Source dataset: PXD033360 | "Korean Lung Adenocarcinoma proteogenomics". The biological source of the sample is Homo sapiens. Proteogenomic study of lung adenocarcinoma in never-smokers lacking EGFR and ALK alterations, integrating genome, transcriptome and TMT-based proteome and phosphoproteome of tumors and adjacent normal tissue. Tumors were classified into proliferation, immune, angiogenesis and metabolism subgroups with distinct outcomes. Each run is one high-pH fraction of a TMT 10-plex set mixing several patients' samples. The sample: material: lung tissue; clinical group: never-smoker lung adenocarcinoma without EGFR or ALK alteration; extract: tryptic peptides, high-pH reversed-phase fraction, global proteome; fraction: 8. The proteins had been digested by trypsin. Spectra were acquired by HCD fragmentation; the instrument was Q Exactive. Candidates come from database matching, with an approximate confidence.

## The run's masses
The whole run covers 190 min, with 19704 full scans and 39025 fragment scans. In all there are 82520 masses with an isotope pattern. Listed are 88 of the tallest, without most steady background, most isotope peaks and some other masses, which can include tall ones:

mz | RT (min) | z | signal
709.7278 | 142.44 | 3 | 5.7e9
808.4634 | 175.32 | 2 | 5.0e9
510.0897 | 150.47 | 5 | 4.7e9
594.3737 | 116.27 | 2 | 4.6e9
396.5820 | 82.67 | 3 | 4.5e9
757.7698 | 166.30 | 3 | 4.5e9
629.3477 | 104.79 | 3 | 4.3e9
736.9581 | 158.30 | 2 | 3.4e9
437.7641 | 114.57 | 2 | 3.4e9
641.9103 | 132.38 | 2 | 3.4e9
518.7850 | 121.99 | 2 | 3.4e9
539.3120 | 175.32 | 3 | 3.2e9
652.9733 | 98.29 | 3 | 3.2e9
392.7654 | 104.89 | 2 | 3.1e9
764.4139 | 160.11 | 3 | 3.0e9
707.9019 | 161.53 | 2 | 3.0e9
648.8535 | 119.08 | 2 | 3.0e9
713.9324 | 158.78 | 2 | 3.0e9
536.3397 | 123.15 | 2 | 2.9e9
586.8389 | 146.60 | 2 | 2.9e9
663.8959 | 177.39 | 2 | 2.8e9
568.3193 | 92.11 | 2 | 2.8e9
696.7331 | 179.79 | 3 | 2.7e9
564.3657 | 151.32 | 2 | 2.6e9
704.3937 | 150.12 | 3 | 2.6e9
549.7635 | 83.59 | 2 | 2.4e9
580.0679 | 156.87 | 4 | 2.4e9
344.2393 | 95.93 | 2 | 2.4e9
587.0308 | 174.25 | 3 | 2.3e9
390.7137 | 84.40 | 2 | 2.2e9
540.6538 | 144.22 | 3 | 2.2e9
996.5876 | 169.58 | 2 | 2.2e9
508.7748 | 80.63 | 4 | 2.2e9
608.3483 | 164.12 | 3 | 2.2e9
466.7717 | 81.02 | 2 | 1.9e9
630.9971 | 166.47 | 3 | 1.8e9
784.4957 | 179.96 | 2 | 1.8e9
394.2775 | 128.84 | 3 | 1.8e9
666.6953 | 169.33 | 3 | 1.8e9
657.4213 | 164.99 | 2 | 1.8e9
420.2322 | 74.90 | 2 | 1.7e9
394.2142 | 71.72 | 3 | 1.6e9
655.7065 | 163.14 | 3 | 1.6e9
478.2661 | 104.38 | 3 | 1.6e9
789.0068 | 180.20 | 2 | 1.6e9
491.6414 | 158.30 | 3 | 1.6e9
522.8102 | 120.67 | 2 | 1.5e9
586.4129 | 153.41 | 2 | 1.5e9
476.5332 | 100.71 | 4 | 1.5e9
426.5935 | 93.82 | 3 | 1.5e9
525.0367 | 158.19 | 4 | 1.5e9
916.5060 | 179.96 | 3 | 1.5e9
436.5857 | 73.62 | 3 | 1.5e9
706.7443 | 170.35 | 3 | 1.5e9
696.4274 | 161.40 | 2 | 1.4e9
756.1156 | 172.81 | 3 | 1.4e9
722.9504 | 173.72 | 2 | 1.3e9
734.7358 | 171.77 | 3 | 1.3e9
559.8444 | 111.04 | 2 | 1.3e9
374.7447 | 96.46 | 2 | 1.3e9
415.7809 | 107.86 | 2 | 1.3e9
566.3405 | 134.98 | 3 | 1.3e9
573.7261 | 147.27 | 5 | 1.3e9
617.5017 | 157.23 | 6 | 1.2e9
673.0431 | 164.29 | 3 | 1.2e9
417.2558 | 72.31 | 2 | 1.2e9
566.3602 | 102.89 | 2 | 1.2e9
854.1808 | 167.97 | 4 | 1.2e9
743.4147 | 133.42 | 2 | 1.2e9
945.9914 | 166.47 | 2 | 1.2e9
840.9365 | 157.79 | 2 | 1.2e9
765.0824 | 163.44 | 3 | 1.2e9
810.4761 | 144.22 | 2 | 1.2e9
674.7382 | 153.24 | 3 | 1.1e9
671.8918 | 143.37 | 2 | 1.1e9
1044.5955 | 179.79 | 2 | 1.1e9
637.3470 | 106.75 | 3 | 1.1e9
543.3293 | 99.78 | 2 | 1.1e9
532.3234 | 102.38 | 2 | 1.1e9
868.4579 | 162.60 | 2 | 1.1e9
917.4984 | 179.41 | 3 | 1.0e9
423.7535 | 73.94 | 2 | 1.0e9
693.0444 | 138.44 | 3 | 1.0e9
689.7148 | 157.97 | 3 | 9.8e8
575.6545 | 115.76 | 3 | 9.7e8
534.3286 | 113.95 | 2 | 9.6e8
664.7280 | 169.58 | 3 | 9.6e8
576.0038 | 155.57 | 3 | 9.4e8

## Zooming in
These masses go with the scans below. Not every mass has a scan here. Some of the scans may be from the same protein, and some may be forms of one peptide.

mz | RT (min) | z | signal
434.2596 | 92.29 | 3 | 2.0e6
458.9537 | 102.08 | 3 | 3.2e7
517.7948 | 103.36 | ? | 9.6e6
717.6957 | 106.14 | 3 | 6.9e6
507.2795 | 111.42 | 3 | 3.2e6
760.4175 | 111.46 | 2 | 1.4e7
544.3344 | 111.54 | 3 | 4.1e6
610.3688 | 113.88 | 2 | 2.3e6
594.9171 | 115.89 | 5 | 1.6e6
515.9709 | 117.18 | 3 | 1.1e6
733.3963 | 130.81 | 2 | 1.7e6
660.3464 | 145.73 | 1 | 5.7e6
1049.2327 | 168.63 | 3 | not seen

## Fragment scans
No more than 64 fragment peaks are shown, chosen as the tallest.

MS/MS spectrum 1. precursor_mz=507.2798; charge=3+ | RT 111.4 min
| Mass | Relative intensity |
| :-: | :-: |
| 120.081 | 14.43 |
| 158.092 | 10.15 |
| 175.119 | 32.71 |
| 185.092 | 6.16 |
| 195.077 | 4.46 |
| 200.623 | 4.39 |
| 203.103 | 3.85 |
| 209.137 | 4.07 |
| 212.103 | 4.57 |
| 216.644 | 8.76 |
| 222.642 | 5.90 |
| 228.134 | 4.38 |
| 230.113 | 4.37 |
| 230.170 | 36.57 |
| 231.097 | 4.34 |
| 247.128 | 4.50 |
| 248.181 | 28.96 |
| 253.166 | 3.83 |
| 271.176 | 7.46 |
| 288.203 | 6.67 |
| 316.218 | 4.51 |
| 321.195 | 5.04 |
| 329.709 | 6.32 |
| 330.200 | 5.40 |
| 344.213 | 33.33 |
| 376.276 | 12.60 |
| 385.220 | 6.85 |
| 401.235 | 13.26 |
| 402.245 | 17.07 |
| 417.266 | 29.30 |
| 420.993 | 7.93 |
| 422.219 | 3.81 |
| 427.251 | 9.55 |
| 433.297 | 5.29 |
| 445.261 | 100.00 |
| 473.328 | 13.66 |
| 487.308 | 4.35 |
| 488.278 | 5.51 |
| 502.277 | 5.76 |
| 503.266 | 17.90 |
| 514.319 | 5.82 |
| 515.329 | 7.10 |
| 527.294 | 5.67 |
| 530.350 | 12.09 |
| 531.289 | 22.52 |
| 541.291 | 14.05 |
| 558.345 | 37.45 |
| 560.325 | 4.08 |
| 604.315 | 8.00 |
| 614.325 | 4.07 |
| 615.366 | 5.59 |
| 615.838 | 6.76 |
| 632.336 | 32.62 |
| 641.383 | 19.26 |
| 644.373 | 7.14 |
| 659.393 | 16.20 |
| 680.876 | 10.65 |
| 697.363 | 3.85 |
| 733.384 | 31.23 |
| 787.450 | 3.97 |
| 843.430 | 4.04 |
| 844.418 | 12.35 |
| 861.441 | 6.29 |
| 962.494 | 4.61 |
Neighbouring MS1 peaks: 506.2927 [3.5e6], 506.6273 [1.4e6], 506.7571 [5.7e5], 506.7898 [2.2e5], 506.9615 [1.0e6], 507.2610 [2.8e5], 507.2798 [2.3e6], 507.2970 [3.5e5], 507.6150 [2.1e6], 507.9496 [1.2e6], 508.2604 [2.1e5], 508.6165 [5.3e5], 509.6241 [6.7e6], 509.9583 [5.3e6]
First choice: (+229.16)-NTLTQTTENLR
Estimated confidence: 99%
Source protein: Desmoplakin (DSP, P15924)
Identified fragments: {"b2+": 445.261, "b3+": 558.345, "intact tag": 230.170, "b1+": 344.213, "y1+": 175.119, "y5+": 632.336, "y6+": 733.384, "a2+": 417.266, "y4+": 531.289, "b4-H2O+": 641.383, "y3+": 402.245, "b4+": 659.393, "y7-NH3+": 844.418, "a3+": 530.350, "y1-NH3+": 158.092, "b2-H2O+": 427.251, "y2-NH3+": 271.176, "y3-NH3+": 385.220, "y2+": 288.203, "y7+": 861.441, "internal-TT-H2O": 185.092, "y8+": 962.494, "internal-TQ-H2O": 212.103, "a1+": 316.218, "internal-NL": 228.134, "internal-TQ": 230.113, "internal-TE": 231.097, "y5-H2O+": 614.325, "y7-H2O+": 843.430, "b5+": 787.450, "internal-TT": 203.103, "y7-H2O++": 422.219}

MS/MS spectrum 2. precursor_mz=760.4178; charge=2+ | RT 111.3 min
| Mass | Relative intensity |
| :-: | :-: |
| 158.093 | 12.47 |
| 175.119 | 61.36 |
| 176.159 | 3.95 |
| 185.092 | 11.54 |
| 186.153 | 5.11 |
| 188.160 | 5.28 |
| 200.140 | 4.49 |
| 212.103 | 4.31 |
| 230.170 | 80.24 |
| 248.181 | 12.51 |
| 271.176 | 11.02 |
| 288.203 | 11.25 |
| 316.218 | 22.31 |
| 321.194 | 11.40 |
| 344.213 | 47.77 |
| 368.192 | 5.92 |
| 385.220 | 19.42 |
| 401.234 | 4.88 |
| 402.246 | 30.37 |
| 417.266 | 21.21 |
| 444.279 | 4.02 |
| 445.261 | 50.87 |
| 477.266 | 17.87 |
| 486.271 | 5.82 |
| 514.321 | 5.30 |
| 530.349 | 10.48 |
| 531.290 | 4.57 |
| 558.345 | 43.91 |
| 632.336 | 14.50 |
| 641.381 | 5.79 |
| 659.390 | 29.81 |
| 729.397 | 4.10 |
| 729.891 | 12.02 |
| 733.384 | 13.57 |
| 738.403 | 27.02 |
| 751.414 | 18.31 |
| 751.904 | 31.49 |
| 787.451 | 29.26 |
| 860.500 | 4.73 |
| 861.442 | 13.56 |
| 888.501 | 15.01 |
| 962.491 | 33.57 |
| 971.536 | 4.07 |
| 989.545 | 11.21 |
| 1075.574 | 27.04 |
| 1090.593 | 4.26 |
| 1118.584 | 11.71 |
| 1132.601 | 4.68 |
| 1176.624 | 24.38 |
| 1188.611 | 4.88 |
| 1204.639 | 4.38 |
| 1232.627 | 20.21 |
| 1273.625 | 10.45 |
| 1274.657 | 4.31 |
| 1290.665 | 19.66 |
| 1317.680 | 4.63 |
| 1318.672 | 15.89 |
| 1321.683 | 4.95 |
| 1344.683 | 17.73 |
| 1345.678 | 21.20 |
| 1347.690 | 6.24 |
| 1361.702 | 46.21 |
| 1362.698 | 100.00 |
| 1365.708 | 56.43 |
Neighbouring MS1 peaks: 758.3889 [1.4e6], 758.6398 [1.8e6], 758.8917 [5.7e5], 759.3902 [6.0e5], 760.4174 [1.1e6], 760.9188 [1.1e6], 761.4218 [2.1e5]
Same neutral mass as scan 1, at another charge and at about the same time. The peaks in common include that scan's y1+, y2+, y3+, y4+, y5+, y6+, y7+ and y8+.
First choice: (+229.16)-NTLTQTTENLR
Estimated confidence: 99%
Source protein: Desmoplakin (DSP, P15924)
Identified fragments: {"intact tag": 230.170, "y1+": 175.119, "b2+": 445.261, "b1+": 344.213, "b3+": 558.345, "y8+": 962.491, "prec-NH3++": 751.904, "y3+": 402.246, "b4+": 659.390, "b5+": 787.451, "y9+": 1075.574, "y10+": 1176.624, "a1+": 316.218, "a2+": 417.266, "b9+": 1232.627, "y3-NH3+": 385.220, "prec-H2O++": 751.414, "b6+": 888.501, "y5+": 632.336, "y6+": 733.384, "y7+": 861.442, "y1-NH3+": 158.093, "b8+": 1118.584, "y2+": 288.203, "b7+": 989.545, "y2-NH3+": 271.176, "a3+": 530.349, "b4-H2O+": 641.381, "a6+": 860.500, "y4+": 531.290, "a9+": 1204.639, "a8+": 1090.593, "b7-H2O+": 971.536}

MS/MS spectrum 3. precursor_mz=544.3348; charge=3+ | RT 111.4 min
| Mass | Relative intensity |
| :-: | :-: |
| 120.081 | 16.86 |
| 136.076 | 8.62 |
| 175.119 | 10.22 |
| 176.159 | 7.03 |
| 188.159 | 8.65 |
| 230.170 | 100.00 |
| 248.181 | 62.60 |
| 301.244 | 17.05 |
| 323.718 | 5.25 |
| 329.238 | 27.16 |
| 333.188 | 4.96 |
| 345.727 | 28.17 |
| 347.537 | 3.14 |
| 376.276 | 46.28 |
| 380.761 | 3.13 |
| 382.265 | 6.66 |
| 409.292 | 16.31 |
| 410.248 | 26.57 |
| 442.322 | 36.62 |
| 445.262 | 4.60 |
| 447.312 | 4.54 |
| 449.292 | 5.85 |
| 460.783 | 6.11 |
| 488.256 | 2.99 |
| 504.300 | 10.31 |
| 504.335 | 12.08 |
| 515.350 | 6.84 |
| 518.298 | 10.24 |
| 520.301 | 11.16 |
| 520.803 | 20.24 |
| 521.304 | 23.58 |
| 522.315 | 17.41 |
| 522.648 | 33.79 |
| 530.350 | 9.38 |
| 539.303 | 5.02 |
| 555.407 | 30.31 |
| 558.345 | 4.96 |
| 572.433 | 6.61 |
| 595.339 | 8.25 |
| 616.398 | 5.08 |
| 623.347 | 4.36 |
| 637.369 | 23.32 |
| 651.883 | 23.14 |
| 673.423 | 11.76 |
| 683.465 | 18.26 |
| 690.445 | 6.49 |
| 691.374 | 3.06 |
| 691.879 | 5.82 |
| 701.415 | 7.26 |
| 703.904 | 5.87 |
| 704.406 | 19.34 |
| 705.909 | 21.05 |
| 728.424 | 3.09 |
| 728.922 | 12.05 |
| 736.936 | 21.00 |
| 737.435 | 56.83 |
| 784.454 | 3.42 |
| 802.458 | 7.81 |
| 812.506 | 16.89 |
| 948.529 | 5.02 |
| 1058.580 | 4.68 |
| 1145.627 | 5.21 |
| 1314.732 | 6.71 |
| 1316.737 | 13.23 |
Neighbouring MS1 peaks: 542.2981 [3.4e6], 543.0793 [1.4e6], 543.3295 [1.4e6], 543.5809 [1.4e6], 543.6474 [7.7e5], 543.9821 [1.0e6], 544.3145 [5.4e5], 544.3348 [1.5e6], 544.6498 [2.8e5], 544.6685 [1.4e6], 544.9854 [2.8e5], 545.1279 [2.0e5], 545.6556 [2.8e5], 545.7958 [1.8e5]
First choice: (+229.16)-VLLQEEGTRK(+229.16)
Estimated confidence: 99%
Source protein: Desmoplakin (DSP, P15924)
Identified fragments: {"intact tag": 230.170, "y1+": 376.276, "b2+": 442.322, "b3+": 555.407, "y4++": 345.727, "b1+": 329.238, "y5++": 410.248, "y9++": 651.883, "b4+": 683.465, "a1+": 301.244, "b5+": 812.506, "y4-NH3+": 673.423, "y8++": 595.339, "y5-NH3+": 802.458, "y2-NH3+": 515.350, "y4+": 690.445, "y3-NH3+": 616.398, "y6+": 948.529, "y7-H2O+": 1058.580}

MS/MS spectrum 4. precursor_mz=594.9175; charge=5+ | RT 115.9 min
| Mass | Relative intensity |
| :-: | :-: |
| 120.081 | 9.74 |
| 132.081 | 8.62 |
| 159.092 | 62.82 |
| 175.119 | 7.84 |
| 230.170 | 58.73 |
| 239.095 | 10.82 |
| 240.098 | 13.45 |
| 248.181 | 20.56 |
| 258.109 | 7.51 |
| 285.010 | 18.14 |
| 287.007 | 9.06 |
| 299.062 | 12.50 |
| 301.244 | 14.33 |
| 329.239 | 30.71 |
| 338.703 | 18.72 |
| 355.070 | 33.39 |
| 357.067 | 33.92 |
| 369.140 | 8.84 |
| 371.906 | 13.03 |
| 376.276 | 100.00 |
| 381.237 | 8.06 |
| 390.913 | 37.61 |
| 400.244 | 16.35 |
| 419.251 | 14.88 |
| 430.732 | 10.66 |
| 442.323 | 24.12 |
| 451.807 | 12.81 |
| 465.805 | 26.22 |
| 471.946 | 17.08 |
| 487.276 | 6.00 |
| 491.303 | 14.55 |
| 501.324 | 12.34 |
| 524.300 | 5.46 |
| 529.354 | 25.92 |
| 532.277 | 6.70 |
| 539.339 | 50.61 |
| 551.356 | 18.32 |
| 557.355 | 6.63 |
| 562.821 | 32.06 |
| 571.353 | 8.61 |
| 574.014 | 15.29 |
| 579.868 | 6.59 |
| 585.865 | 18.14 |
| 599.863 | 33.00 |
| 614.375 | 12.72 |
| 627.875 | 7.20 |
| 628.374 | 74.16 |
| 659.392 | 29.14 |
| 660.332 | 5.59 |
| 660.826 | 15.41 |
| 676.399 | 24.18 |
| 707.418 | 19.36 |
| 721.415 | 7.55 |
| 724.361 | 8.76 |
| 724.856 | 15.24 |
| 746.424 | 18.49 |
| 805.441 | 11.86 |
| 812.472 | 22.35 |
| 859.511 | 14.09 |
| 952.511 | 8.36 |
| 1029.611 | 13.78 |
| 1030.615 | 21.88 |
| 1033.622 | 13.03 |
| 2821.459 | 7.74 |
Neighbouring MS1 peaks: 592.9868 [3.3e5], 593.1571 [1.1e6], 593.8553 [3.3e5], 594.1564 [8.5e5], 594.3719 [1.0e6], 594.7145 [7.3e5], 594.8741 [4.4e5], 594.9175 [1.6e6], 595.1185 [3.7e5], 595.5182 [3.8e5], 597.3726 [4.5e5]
First choice: (+229.16)-K(+229.16)LTEAM(+15.99)GGGWQQEQFEHYK(+229.16)
Estimated confidence: 90%
Source protein: Switch-associated protein 70 (SWAP70, Q9UH65)
Identified fragments: {"y1+": 376.276, "Imm-W": 159.092, "intact tag": 230.170, "y2+": 539.339, "b4++": 465.805, "y3+": 676.399, "y3++": 338.703, "y8-NH3++": 660.826, "y9-NH3++": 724.856, "b5++": 501.324, "y4+": 805.441, "Imm-F": 120.081, "y9-H2O++": 724.361, "y5+": 952.511, "y6-NH3++": 532.277, "y8-H2O++": 660.332}
Apparently also in the isolation window: (+229.16)-VLSPADK(+229.16), charge 2, m/z 594.37; its peaks: b2+ 442.323, y2+ 491.303, b3+ 529.354, y4+ 659.392, y5+ 746.424, b6+ 812.472, y6+ 859.511

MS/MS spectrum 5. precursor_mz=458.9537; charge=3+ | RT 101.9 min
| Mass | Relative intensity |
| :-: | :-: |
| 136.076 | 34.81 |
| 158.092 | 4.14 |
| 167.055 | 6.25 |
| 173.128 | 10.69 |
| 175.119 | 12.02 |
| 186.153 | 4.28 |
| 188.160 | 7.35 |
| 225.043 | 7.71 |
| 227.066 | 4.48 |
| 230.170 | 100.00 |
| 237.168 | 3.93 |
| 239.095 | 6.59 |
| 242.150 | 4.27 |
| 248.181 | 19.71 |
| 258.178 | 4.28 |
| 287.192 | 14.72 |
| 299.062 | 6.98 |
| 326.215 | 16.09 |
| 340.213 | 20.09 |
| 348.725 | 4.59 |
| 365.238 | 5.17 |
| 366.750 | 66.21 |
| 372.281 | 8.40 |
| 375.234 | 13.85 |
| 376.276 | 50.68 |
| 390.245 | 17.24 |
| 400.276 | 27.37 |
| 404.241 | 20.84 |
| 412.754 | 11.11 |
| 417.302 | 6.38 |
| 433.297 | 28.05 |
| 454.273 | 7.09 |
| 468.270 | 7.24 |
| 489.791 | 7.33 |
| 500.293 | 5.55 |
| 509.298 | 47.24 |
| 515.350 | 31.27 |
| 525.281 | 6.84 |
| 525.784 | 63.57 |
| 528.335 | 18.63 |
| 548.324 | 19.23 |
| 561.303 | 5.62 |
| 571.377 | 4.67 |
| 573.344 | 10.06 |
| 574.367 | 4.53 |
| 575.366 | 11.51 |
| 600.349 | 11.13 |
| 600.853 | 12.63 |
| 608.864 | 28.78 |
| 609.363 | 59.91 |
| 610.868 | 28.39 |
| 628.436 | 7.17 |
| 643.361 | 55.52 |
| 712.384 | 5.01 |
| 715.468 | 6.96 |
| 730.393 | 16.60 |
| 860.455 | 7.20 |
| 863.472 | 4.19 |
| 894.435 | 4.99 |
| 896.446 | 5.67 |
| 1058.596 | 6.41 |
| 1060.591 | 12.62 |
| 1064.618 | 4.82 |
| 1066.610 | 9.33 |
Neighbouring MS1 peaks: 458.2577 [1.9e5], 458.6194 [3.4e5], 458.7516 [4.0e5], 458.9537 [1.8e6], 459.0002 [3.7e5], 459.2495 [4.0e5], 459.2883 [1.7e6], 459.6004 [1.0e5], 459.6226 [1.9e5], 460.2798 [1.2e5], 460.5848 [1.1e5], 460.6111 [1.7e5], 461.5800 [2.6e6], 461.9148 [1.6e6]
First choice: (+229.16)-GLQDSIRK(+229.16)
Estimated confidence: 99%
Source protein: Desmoplakin (DSP, P15924)
Identified fragments: {"intact tag": 230.170, "y4++": 366.750, "b4+": 643.361, "y1+": 376.276, "y2-NH3+": 515.350, "b2+": 400.276, "b3+": 528.335, "b5+": 730.393, "b1+": 287.192, "a2+": 372.281, "y3-NH3+": 628.436, "y4-NH3+": 715.468, "b7++": 500.293, "b5-H2O+": 712.384, "y2-NH3++": 258.178}

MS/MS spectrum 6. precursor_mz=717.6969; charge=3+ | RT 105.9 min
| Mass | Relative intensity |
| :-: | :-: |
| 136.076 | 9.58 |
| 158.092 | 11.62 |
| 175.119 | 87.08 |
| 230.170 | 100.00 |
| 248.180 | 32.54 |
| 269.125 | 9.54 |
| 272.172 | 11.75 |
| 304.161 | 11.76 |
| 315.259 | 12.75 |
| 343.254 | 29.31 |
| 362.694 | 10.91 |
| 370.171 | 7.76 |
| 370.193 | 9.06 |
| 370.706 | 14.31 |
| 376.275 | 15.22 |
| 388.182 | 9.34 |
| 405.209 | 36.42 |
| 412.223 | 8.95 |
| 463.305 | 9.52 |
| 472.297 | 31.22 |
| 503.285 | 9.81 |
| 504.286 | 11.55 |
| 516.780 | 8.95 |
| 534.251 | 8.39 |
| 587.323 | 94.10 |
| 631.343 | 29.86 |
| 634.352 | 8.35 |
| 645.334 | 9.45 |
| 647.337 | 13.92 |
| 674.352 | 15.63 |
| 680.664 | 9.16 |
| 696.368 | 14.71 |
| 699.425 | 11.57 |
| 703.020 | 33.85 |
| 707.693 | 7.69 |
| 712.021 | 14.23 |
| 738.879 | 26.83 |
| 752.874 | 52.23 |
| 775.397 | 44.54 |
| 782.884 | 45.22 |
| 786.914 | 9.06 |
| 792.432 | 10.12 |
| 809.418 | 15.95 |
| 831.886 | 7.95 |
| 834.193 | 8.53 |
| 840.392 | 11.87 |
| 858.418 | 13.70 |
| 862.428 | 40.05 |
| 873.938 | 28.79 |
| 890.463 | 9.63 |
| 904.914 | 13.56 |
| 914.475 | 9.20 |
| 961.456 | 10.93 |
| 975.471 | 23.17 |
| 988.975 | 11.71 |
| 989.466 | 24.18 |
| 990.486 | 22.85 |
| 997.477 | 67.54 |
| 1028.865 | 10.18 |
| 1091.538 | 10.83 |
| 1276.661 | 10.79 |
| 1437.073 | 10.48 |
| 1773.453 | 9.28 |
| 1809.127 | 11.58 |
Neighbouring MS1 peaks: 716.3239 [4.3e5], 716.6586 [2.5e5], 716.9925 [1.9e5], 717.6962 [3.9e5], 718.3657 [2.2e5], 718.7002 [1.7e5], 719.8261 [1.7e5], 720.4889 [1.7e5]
First choice: (+229.16)-LEDSTRETQSQLETER
Estimated confidence: 99%
Source protein: Desmoplakin (DSP, P15924)
Identified fragments: {"intact tag": 230.170, "b3+": 587.323, "y1+": 175.119, "b11++": 752.874, "y13++": 782.884, "b5+": 775.397, "y7+": 862.428, "y3+": 405.209, "b2+": 472.297, "b1+": 343.254, "b13++": 873.938, "y8+": 990.486, "b12++": 809.418, "b4+": 674.352, "prec-NH3+++": 712.021, "y5+": 647.337, "y15++": 904.914, "a1+": 315.259, "y14++": 840.392, "y2+": 304.161, "b15++": 988.975, "y1-NH3+": 158.092, "y9+": 1091.538, "b9++": 645.334, "y3-NH3+": 388.182, "b6-NH3+": 914.475, "y4+": 534.251, "y14-NH3++": 831.886}

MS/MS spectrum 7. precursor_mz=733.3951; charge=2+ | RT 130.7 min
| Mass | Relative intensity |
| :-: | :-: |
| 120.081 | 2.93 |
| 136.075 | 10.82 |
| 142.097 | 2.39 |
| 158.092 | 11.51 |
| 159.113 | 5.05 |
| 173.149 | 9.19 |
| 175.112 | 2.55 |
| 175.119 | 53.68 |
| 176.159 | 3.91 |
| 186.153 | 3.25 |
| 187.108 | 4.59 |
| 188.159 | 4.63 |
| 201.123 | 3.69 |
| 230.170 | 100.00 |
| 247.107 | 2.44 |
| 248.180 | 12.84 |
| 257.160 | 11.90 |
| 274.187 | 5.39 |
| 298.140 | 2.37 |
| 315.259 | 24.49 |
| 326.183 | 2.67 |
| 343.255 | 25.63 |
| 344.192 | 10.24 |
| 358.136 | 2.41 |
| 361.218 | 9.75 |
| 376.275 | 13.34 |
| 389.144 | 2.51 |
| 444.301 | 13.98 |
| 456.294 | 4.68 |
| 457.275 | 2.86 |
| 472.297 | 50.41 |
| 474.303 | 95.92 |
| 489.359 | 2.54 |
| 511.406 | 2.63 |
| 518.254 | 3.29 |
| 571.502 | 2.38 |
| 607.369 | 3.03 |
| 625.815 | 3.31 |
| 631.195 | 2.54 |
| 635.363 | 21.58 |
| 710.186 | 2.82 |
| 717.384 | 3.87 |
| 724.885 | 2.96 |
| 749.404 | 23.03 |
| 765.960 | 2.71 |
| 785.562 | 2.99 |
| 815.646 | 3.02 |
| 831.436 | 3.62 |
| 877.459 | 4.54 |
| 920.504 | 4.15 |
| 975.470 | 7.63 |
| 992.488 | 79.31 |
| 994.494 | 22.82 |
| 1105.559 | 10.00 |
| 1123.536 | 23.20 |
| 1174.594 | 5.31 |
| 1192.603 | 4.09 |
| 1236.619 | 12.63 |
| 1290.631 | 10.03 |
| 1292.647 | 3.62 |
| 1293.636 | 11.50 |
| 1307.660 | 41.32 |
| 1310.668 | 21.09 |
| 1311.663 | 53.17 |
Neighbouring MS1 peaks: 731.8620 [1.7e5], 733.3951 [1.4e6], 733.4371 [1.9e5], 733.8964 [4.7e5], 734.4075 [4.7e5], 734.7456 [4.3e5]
First choice: (+229.16)-LEYNQDLSVR
Estimated confidence: 99%
Source protein: Sorting nexin-6 (SNX6, Q9UNH7)
Identified fragments: {"intact tag": 230.170, "y4+": 474.303, "b6+": 992.488, "y1+": 175.119, "b2+": 472.297, "b1+": 343.255, "a1+": 315.259, "y9+": 1123.536, "b4+": 749.404, "y8+": 994.494, "b3+": 635.363, "a2+": 444.301, "y2-NH3+": 257.160, "y1-NH3+": 158.092, "Imm-Y": 136.075, "y3-NH3+": 344.192, "y3+": 361.218, "b6-NH3+": 975.470, "y2+": 274.187, "b8-H2O+": 1174.594, "internal-SV-CO": 159.113, "y4-H2O+": 456.294, "internal-SV": 187.108, "b5+": 877.459, "b8+": 1192.603, "y6+": 717.384, "internal-LS": 201.123, "y7+": 831.436, "a3+": 607.369, "prec-NH3++": 724.885, "y4-NH3+": 457.275, "internal-NQD": 358.136}

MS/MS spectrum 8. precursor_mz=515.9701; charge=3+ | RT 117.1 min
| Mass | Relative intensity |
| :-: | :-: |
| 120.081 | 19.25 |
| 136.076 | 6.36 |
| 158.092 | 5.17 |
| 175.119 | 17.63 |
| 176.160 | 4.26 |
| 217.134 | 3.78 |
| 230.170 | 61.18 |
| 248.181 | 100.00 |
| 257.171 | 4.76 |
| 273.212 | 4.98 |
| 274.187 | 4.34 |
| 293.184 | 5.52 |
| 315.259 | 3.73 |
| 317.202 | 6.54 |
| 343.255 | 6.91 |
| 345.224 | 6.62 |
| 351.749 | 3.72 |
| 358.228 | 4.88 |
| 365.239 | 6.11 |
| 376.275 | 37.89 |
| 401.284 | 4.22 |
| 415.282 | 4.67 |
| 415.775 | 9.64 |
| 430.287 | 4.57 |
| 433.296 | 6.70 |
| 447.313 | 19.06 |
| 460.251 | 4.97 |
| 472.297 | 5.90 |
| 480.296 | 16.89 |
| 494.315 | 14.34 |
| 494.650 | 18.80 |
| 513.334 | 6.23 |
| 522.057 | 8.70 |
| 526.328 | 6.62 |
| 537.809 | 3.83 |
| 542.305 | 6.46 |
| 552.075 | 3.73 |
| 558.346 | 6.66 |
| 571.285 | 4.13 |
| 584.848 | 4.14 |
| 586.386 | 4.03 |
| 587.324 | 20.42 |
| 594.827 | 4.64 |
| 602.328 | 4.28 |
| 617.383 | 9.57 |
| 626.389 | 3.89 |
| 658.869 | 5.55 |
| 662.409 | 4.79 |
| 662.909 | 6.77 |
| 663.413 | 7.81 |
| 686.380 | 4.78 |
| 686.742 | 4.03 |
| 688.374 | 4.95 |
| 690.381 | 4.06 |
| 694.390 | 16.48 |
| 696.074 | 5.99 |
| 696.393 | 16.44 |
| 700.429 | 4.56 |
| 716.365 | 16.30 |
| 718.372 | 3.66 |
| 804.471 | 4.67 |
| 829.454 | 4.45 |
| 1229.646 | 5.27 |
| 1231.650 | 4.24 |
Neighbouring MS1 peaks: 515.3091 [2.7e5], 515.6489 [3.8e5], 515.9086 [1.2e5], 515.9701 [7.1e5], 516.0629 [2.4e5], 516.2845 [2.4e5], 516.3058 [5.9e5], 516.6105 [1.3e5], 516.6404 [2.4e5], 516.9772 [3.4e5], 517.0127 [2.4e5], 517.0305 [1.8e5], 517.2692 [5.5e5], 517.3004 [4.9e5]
First choice: (+229.16)-LEDELNRAK(+229.16)
Estimated confidence: 99%
Source protein: Desmoplakin (DSP, P15924)
Identified fragments: {"intact tag": 230.170, "y1+": 376.275, "b3+": 587.324, "y2+": 447.313, "y6++": 480.296, "b4+": 716.365, "y5++": 415.775, "b1+": 343.255, "b2+": 472.297, "a4+": 688.374, "y2-NH3+": 430.287, "y4-NH3+": 700.429, "b5+": 829.454, "y8++": 602.328, "y3-NH3+": 586.386, "y7++": 537.809, "a1+": 315.259}

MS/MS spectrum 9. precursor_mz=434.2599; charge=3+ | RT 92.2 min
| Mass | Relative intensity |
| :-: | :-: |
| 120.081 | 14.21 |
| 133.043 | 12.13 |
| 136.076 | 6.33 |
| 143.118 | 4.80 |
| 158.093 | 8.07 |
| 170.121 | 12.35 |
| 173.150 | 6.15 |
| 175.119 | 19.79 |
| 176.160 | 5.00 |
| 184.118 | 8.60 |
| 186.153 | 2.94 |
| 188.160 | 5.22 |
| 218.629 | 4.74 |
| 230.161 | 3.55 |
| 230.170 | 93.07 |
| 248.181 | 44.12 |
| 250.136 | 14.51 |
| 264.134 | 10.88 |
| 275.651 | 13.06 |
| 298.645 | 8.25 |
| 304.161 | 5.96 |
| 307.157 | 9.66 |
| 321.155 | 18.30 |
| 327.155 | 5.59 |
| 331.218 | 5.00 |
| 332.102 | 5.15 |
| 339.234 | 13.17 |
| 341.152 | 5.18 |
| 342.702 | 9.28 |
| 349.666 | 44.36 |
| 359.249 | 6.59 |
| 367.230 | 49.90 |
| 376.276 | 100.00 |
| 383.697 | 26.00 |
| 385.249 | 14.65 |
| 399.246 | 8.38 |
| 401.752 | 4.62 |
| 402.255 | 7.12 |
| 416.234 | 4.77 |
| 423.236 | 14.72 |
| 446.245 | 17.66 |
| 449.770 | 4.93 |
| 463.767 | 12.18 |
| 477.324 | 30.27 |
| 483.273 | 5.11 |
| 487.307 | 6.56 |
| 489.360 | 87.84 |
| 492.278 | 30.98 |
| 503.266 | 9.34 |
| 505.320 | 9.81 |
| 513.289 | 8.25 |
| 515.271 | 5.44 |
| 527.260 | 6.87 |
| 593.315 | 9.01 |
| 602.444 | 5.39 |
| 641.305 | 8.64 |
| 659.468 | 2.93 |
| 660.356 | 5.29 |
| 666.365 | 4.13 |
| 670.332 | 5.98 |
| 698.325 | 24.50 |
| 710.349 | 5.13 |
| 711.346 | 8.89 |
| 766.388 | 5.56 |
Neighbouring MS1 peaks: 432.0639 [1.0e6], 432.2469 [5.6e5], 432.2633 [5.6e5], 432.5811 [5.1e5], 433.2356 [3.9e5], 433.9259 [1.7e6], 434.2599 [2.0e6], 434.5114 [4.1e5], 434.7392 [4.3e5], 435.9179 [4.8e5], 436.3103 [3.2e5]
First choice: (+229.16)-HC(+57.02)NGILK(+229.16) as its M+1 isotope
Estimated confidence: 98%
Source protein: Bromodomain-containing protein 2 (BRD2, P25440)
Identified fragments: {"y1+": 376.276, "intact tag": 230.170, "y2+": 489.360, "b1+": 367.230, "b4++": 349.666, "b4+": 698.325, "b3++": 321.155, "a1+": 339.234, "Imm-C(cam)": 133.043, "b2++": 264.134, "b3+": 641.305, "b1++": 184.118, "b2+": 527.260, "y1-NH3+": 359.249, "a4+": 670.332, "y3+": 602.444, "b4-NH3++": 341.152, "internal-C(+57.02)NG": 332.102, "y4+": 659.468}

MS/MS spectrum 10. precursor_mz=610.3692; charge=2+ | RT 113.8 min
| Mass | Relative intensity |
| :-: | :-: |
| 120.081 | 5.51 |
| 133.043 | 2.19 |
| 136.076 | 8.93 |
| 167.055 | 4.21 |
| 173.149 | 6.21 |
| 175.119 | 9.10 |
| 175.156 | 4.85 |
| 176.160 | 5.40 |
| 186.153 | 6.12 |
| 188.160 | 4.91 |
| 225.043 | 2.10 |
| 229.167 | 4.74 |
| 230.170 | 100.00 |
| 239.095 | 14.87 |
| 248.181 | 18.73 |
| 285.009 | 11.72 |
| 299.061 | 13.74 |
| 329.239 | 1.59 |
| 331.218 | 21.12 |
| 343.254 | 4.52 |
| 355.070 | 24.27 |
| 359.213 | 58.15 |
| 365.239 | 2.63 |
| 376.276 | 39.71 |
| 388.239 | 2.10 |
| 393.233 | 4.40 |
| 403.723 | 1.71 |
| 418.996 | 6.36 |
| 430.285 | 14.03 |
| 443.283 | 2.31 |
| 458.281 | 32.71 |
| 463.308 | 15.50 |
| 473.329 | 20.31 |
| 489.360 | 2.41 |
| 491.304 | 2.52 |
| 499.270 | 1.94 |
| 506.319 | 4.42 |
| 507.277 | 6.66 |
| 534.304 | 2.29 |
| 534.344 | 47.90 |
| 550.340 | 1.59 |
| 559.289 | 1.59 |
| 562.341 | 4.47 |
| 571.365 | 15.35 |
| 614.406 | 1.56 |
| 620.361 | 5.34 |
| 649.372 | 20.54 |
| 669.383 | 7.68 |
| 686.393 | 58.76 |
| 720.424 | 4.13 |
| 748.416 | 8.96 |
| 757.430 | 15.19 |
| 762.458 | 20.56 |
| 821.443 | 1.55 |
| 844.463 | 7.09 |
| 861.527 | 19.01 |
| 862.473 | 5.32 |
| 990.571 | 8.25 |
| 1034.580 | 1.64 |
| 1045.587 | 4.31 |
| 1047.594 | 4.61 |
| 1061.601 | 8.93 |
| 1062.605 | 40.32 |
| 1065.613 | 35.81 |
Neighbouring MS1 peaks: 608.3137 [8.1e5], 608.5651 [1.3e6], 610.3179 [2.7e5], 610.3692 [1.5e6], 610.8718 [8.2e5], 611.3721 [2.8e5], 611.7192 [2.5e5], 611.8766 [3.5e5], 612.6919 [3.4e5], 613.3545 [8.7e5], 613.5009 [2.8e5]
First choice: (+229.16)-EVLDASK(+229.16)
Estimated confidence: 99%
Source protein: Signal transducer and activator of transcription 2 (STAT2, P52630)
Identified fragments: {"intact tag": 230.170, "b4+": 686.393, "b1+": 359.213, "y3+": 534.344, "y1+": 376.276, "b2+": 458.281, "a1+": 331.218, "y5+": 762.458, "y4+": 649.372, "y6+": 861.527, "y2+": 463.308, "b3+": 571.365, "b5+": 757.430, "a2+": 430.285, "b6+": 844.463}

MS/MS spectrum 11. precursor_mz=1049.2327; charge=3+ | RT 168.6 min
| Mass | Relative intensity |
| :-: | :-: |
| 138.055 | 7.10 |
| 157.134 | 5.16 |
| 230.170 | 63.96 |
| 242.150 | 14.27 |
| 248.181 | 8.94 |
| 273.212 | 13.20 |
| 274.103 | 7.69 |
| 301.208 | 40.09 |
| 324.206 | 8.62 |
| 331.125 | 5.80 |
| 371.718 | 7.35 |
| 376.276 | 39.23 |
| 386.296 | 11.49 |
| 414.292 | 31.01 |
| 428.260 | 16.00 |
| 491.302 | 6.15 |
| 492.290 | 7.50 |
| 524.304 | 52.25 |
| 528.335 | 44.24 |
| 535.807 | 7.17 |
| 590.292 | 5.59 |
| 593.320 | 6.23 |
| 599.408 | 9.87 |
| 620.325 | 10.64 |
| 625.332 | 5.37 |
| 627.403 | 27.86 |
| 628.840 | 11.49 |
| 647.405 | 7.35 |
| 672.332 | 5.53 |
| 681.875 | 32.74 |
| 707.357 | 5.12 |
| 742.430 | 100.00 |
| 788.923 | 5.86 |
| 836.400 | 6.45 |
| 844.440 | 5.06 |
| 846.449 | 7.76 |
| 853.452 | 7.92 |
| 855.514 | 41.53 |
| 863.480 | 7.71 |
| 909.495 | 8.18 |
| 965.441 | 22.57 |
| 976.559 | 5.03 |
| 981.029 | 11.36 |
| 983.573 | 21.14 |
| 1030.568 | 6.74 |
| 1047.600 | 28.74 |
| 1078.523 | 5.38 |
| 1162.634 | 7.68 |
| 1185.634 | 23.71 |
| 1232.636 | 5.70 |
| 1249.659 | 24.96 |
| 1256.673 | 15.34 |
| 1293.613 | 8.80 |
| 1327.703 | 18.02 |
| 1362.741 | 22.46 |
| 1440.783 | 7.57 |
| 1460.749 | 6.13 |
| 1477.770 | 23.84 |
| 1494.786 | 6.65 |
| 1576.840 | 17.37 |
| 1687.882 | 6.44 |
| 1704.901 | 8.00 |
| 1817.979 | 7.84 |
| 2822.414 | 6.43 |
First choice: (+229.16)-AINVDLQSDAALQVDISDALSERDK(+229.16) as its M+1 isotope
Estimated confidence: 99%
Source protein: Sorting nexin-6 (SNX6, Q9UNH7)
Identified fragments: {"b5+": 742.430, "intact tag": 230.170, "y7++": 524.304, "b3+": 528.335, "b6+": 855.514, "b1+": 301.208, "y1+": 376.276, "y10++": 681.875, "b2+": 414.292, "y7+": 1047.600, "b4+": 627.403, "y9+": 1249.659, "y11+": 1477.770, "b9+": 1185.634, "y10+": 1362.741, "b7+": 983.573, "b11+": 1327.703, "y12+": 1576.840, "b10+": 1256.673, "internal-LQ": 242.150, "a1+": 273.212, "a2+": 386.296, "a4+": 599.408, "y3++": 324.206, "y14++": 909.495, "y13+": 1704.901, "y14+": 1817.979, "y5-NH3+": 846.449, "y5+": 863.480, "internal-SDA": 274.103, "y8+": 1162.634, "b12+": 1440.783, "y3+": 647.405, "y7-NH3+": 1030.568, "y13-NH3+": 1687.882, "y2+": 491.302, "y11-NH3+": 1460.749, "y12++": 788.923, "internal-QSD": 331.125, "y9-NH3+": 1232.636, "y9++": 625.332, "y13-NH3++": 844.440, "y6+": 976.559}

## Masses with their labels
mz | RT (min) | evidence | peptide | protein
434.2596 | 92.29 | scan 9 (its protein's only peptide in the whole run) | (+229.16)-HC(+57.02)NGILK(+229.16) as its M+1 isotope | BRD2 (rests on one peptide)
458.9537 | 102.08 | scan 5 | (+229.16)-GLQDSIRK(+229.16) | DSP
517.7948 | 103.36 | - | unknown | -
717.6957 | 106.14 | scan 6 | (+229.16)-LEDSTRETQSQLETER | DSP
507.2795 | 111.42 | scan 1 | (+229.16)-NTLTQTTENLR | DSP
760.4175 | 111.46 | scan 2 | (+229.16)-NTLTQTTENLR | DSP
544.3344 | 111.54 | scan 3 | (+229.16)-VLLQEEGTRK(+229.16) | DSP
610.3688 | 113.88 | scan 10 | (+229.16)-EVLDASK(+229.16) | STAT2
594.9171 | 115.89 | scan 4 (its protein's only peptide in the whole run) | (+229.16)-K(+229.16)LTEAM(+15.99)GGGWQQEQFEHYK(+229.16) | SWAP70 (rests on one peptide)
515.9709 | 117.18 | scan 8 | (+229.16)-LEDELNRAK(+229.16) | DSP
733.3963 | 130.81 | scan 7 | (+229.16)-LEYNQDLSVR | SNX6
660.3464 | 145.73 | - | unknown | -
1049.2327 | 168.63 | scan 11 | (+229.16)-AINVDLQSDAALQVDISDALSERDK(+229.16) as its M+1 isotope | SNX6

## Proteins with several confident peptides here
- Scans 1, 2, 3, 5, 6 and 8: 5 peptides of Desmoplakin (DSP, P15924). These scans cover residues 394-401, 1176-1185, 1414-1424, 1832-1840 and 1917-1932 of its 2871 residues.
- Scans 7 and 11: 2 peptides of Sorting nexin-6 (SNX6, Q9UNH7). These scans cover residues 21-45 and 167-176 of its 406 residues.